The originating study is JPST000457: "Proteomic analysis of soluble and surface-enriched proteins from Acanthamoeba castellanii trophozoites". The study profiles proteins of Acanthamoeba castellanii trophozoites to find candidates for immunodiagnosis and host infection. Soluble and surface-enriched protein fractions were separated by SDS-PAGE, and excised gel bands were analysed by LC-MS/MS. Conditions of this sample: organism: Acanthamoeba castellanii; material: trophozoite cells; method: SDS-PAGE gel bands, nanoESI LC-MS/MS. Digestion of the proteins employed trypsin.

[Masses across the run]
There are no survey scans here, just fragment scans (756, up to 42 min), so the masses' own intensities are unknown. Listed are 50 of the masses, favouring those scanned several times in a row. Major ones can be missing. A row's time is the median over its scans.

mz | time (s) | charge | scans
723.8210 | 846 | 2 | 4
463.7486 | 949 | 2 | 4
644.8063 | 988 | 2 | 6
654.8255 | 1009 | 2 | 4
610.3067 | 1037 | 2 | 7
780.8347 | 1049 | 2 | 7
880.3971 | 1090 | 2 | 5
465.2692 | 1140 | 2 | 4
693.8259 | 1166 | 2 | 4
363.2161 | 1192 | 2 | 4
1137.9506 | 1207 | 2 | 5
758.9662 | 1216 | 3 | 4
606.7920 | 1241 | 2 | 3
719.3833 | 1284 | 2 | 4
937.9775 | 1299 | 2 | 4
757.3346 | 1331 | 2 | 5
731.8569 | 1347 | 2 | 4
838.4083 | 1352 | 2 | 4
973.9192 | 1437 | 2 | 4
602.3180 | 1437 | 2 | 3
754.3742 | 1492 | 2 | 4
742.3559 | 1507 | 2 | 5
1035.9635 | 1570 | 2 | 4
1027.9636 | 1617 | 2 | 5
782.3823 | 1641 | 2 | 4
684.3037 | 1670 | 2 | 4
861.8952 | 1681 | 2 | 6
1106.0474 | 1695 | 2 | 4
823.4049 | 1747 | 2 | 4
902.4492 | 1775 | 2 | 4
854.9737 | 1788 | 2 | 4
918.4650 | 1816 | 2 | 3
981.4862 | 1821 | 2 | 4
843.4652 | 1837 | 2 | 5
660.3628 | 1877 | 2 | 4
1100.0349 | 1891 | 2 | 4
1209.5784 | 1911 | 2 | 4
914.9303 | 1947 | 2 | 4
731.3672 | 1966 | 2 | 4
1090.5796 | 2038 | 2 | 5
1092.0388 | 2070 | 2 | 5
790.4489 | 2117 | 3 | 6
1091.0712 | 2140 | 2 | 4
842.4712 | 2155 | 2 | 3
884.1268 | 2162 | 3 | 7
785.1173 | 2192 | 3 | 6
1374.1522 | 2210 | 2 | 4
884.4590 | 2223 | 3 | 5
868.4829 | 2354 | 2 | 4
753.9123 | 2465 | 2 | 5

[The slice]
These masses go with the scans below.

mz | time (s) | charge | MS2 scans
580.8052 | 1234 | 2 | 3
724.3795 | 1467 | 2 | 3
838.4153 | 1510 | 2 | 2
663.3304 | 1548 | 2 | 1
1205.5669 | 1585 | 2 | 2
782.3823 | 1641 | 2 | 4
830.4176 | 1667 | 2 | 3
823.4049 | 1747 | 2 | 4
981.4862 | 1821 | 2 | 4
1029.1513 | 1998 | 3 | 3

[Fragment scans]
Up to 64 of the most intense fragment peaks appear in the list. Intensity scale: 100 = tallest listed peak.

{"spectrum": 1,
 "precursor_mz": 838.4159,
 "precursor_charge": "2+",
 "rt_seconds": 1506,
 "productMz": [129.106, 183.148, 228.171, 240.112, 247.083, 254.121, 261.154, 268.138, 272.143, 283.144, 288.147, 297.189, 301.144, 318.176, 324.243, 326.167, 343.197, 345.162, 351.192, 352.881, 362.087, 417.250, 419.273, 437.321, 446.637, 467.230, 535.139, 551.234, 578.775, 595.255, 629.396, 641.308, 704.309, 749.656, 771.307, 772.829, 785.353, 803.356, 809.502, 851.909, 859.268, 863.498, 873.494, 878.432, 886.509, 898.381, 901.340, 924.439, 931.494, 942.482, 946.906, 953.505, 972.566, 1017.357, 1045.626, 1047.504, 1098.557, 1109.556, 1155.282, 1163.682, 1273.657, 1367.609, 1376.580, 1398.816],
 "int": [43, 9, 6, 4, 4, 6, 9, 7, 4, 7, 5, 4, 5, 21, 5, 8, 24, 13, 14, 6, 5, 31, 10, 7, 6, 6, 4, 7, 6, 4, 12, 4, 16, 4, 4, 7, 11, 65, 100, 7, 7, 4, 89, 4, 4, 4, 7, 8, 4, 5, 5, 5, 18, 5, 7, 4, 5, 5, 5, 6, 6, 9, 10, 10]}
Matches:
* VKDMDDVPM[Oxidation]VLVGNK: 98%
Matched peaks: 261.154 (y2); 318.176 (y3); 417.250 (y4); 629.396 (y6); 873.494 (y8); 972.566 (y9); 228.171 (b2); 343.197 (b3); 704.309 (b6); 803.356 (b7); 301.144 (y3-NH3); 326.167 (b3-NH3); 785.353 (b7-H2O)

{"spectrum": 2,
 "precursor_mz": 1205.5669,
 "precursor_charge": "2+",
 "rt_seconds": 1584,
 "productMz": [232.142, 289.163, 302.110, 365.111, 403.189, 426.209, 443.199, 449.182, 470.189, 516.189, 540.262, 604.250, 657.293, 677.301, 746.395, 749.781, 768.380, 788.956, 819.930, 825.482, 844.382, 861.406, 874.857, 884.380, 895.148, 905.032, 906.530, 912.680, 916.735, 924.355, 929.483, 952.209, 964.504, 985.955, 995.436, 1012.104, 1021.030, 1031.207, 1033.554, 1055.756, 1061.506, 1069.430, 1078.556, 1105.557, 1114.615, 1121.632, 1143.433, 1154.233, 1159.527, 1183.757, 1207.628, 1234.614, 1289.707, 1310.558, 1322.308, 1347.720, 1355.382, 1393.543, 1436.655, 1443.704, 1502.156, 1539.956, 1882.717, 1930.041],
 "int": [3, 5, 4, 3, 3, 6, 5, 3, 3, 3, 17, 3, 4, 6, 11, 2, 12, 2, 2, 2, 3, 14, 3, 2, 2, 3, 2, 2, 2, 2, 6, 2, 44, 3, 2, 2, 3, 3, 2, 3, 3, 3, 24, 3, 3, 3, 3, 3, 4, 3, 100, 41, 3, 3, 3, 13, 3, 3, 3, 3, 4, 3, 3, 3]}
Matches:
* SNGDITMDTQLGVNPVIDNHGGR: 90%
Matched peaks: 232.142 (y2); 289.163 (y3); 540.262 (y5); 768.380 (y7); 964.504 (y9); 1078.556 (y10); 1347.720 (y13); 1061.506 (b20²⁺); 470.189 (b5-NH3)

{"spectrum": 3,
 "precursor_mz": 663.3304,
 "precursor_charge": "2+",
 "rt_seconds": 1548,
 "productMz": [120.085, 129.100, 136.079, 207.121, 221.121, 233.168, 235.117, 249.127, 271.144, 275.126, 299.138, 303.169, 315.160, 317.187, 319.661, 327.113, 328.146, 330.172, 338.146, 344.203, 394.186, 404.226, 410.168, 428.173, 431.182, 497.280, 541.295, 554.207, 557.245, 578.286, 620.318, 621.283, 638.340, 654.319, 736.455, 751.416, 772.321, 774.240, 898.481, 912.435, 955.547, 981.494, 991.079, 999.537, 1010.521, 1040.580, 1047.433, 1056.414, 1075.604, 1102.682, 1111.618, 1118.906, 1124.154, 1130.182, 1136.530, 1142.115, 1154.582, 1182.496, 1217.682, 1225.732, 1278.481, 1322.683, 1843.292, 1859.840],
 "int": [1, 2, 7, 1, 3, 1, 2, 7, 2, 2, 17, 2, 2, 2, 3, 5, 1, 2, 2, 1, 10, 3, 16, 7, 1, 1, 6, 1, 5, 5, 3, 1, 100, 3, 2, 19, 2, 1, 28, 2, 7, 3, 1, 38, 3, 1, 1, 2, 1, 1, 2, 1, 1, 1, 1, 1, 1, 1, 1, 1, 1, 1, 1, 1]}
Matches:
* YYTFLPHTAGR: 99%
Matched peaks: 303.169 (y3); 404.226 (y4); 541.295 (y5); 271.144 (y5²⁺); 638.340 (y6); 319.661 (y6²⁺); 751.416 (y7); 898.481 (y8); 999.537 (y9); 428.173 (b3); 620.318 (y6-H2O); 621.283 (y6-NH3); 981.494 (y9-H2O); 410.168 (b3-H2O); 557.245 (b4-H2O); 136.079 (a1); 299.138 (a2); 654.319 (parent-H2O²⁺); 207.121 (internal PH-CO); 235.117 (internal PH)

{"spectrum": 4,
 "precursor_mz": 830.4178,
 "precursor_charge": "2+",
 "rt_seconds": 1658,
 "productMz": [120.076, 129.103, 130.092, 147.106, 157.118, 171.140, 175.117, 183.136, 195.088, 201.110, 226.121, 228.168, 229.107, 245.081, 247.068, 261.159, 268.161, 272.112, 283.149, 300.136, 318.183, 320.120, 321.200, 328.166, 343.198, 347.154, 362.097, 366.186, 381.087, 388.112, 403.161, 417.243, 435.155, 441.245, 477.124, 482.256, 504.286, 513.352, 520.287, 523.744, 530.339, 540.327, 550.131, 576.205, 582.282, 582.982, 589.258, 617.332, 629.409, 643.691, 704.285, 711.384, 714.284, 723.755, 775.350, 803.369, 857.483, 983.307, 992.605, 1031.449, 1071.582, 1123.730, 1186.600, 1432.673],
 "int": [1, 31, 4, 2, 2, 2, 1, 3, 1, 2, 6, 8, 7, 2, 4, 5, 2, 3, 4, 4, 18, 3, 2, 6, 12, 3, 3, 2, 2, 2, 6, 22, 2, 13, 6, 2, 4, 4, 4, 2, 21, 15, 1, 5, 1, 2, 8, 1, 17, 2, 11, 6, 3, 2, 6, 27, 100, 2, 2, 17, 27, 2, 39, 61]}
Against scan 1, the neutral mass is about 16.00 Da lighter. Shared peaks include scan 1's b2, b3, b7, y2, y3, y4 and y6. Moved by the same mass: scan 1's y8 to 857.483.
Matches:
* VKDMDDVPMVLVGNK: 99%
Matched peaks: 261.159 (y2); 318.183 (y3); 417.243 (y4); 530.339 (y5); 629.409 (y6); 857.483 (y8); 1071.582 (y10); 1186.600 (y11); 1432.673 (y13); 228.168 (b2); 343.198 (b3); 589.258 (b5); 704.285 (b6); 803.369 (b7); 1031.449 (b9); 129.103 (y1-H2O); 328.166 (internal VPM); 362.097 (internal DMD); 441.245 (internal PMVL); 477.124 (internal DMDD); 540.327 (internal PMVLV)

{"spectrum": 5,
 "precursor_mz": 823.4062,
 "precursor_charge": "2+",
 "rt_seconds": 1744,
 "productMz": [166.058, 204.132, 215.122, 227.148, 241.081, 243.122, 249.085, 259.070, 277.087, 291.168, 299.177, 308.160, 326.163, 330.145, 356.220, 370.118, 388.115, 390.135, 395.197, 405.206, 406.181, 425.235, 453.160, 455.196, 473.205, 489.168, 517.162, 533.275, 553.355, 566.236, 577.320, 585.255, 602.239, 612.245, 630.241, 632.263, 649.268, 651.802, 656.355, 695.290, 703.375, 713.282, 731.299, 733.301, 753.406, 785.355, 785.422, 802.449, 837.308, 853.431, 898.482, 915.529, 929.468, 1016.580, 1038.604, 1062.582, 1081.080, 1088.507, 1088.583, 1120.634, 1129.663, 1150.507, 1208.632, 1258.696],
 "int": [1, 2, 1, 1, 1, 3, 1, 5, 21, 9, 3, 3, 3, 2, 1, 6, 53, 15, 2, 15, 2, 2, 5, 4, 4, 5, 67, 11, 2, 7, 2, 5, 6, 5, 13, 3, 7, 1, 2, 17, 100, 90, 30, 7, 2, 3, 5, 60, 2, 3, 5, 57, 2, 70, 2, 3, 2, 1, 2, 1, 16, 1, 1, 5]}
Matches:
* [Gln->pyro-Glu]-QEM[Oxidation]ELTLVGLQNSGK: 98%
Matched peaks: 204.132 (y2); 291.168 (y3); 405.206 (y4); 533.275 (y5); 703.375 (y7); 802.449 (y8); 915.529 (y9); 1016.580 (y10); 1129.663 (y11); 1258.696 (y12); 241.081 (b2); 388.115 (b3); 517.162 (b4); 630.241 (b5); 731.299 (b6); 785.422 (y8-NH3); 898.482 (y9-NH3); 370.118 (b3-H2O); 453.160 (b4-CH4SO); 612.245 (b5-H2O); 713.282 (b6-H2O); 489.168 (a4); 277.087 (internal EM[Oxidation]); 299.177 (internal GLQ); 330.145 (internal QNS)

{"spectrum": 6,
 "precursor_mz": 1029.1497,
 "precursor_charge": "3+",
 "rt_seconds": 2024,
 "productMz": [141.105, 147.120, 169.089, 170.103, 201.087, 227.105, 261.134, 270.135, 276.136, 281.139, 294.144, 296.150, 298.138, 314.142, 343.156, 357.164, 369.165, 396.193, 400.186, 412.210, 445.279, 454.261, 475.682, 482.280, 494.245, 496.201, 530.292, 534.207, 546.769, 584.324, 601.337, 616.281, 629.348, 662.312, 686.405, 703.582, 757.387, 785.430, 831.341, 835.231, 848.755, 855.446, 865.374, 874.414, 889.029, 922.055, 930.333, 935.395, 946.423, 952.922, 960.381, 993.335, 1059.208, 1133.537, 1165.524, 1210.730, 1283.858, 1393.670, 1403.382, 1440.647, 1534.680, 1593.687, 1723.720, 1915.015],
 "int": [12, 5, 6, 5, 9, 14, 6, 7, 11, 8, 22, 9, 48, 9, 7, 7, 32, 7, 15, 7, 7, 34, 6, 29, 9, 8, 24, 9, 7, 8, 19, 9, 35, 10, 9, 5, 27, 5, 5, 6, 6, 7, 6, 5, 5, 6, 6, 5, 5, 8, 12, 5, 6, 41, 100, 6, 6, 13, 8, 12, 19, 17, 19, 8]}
Matches:
* APEALFQPSFLGMESAGIHETTYNSIM[Oxidation]K: 80%
* APEALFQPSFLGM[Oxidation]ESAGIHETTYNSIMK: 10%
Positional isomers that this scan does not fully resolve.
Matched peaks (first sequence): 294.144 (y2); 494.245 (y4); 169.089 (b2); 298.138 (b3); 369.165 (b4); 482.280 (b5); 629.348 (b6); 757.387 (b7); 276.136 (y2-H2O); 296.150 (y5-NH3²⁺); 141.105 (a2); 270.135 (a3); 454.261 (a5); 601.337 (a6)

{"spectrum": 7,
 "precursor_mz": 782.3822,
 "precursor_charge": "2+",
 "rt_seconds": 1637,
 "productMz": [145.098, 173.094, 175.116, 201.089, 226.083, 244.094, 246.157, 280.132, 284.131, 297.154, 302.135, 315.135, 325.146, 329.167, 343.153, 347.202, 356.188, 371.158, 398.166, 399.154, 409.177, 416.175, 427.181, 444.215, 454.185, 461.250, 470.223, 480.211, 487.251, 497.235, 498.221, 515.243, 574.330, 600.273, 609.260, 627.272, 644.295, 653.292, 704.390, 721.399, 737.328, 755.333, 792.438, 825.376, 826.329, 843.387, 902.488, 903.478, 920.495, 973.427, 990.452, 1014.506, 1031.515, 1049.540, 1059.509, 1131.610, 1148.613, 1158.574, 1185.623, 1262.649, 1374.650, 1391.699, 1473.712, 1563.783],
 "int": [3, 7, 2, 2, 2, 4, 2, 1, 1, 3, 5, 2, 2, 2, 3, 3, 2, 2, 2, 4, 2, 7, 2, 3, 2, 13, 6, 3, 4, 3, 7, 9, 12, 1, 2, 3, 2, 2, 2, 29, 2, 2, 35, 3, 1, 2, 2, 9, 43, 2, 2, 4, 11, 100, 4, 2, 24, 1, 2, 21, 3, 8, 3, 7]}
Matches:
* TAENVEQAFINTAR: 99%
Matched peaks: 175.116 (y1); 246.157 (y2); 347.202 (y3); 461.250 (y4); 574.330 (y5); 721.399 (y6); 792.438 (y7); 920.495 (y8); 1049.540 (y9); 1148.613 (y10); 1262.649 (y11); 1391.699 (y12); 173.094 (b2); 302.135 (b3); 416.175 (b4); 515.243 (b5); 644.295 (b6); 843.387 (b8); 990.452 (b9); 444.215 (y4-NH3); 902.488 (y8-H2O); 903.478 (y8-NH3); 1031.515 (y9-H2O); 1374.650 (y12-NH3); 398.166 (b4-H2O); 399.154 (b4-NH3); 497.235 (b5-H2O); 498.221 (b5-NH3); 627.272 (b6-NH3); 755.333 (b7-NH3); 825.376 (b8-H2O); 973.427 (b9-NH3); 145.098 (a2); 487.251 (a5); 1563.783 (parent); 201.089 (internal AE); 226.083 (internal EN-H2O); 244.094 (internal EN); 315.135 (internal AEN)

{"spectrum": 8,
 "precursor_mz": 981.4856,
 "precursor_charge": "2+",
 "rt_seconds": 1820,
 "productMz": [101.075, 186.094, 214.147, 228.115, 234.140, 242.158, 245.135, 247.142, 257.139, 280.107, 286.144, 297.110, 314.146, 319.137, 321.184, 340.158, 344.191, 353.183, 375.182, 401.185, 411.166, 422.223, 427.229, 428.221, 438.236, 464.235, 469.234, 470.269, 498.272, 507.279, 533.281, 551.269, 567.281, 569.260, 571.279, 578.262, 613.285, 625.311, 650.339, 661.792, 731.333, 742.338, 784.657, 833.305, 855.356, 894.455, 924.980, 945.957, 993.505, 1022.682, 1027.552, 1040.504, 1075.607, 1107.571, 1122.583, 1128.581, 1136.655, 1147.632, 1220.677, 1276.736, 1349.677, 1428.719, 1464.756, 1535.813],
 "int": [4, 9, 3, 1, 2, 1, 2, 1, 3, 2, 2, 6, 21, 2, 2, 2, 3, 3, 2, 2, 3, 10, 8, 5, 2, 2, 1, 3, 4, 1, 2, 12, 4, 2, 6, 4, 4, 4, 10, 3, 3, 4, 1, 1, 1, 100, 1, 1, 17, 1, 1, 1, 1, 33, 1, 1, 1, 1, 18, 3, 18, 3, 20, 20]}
Matches:
* GQQLADELNVPFVETSSK: 99%
Matched peaks: 234.140 (y2); 321.184 (y3); 422.223 (y4); 551.269 (y5); 650.339 (y6); 894.455 (y8); 993.505 (y9); 1107.571 (y10); 1220.677 (y11); 1349.677 (y12); 1464.756 (y13); 1535.813 (y14); 186.094 (b2); 314.146 (b3); 427.229 (b4); 498.272 (b5); 613.285 (b6); 742.338 (b7); 297.110 (b3-NH3); 286.144 (a3); 470.269 (a5); 247.142 (internal FV); 428.221 (internal QLAD)

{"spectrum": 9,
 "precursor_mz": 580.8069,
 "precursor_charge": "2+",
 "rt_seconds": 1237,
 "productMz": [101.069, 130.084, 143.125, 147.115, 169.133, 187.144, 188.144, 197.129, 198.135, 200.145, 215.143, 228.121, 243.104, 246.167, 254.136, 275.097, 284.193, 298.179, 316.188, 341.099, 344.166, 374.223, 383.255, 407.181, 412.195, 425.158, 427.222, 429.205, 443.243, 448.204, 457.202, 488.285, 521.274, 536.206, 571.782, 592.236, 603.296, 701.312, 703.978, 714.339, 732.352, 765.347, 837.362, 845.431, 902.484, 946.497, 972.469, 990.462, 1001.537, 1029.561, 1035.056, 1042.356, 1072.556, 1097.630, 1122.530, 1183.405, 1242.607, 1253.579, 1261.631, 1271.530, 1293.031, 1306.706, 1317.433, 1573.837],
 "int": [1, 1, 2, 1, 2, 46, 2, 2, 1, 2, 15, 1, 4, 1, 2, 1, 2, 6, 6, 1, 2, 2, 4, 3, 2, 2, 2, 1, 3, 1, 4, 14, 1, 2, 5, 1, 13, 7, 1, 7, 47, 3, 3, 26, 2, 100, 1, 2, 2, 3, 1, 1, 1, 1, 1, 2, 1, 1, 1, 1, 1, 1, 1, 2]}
Matches:
* TLTIEDNQVK: 99%
Matched peaks: 147.115 (y1); 488.285 (y4); 603.296 (y5); 732.352 (y6); 845.431 (y7); 946.497 (y8); 215.143 (b2); 316.188 (b3); 130.084 (y1-NH3); 714.339 (y6-H2O); 521.274 (y9-H2O²⁺); 197.129 (b2-H2O); 298.179 (b3-H2O); 187.144 (a2); 457.202 (internal DNQV); 101.069 (imm(Q)); 188.144 (a2 isotope)

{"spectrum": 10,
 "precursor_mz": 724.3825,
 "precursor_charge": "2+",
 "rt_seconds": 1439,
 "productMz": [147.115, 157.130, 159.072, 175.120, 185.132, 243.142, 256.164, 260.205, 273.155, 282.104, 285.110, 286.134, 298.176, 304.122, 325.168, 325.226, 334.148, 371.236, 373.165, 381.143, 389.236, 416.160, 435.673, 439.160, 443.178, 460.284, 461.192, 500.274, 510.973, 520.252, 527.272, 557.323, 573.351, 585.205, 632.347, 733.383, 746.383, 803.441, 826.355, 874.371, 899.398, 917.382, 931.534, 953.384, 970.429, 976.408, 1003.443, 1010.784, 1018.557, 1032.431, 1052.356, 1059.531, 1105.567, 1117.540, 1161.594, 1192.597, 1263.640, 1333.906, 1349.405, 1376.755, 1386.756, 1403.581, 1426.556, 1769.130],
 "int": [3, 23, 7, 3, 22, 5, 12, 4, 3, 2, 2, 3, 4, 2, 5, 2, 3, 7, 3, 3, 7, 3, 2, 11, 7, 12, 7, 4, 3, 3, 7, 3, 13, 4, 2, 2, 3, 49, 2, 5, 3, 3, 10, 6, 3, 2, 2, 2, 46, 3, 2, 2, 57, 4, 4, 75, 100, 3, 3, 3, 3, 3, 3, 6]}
Matches:
* ALASSSQTELAQ[Deamidated]LK: 99%
Matched peaks: 147.115 (y1); 260.205 (y2); 389.236 (y3); 460.284 (y4); 573.351 (y5); 803.441 (y7); 931.534 (y8); 1018.557 (y9); 1105.567 (y10); 1192.597 (y11); 1263.640 (y12); 632.347 (y12²⁺); 1376.755 (y13); 185.132 (b2); 256.164 (b3); 746.383 (b8); 1059.531 (b11); 371.236 (y3-H2O); 157.130 (a2); 243.142 (internal EL)

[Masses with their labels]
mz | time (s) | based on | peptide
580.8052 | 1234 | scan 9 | TLTIEDNQVK
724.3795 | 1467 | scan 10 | ALASSSQTELAQ[Deamidated]LK
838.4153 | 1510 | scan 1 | VKDMDDVPM[Oxidation]VLVGNK
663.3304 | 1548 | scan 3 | YYTFLPHTAGR
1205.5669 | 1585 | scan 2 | SNGDITMDTQLGVNPVIDNHGGR
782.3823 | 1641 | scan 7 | TAENVEQAFINTAR
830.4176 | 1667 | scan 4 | VKDMDDVPMVLVGNK
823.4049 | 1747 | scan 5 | [Gln->pyro-Glu]-QEM[Oxidation]ELTLVGLQNSGK
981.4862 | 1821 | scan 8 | GQQLADELNVPFVETSSK
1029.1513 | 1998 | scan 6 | APEALFQPSFLGMESAGIHETTYNSIM[Oxidation]K (site uncertain)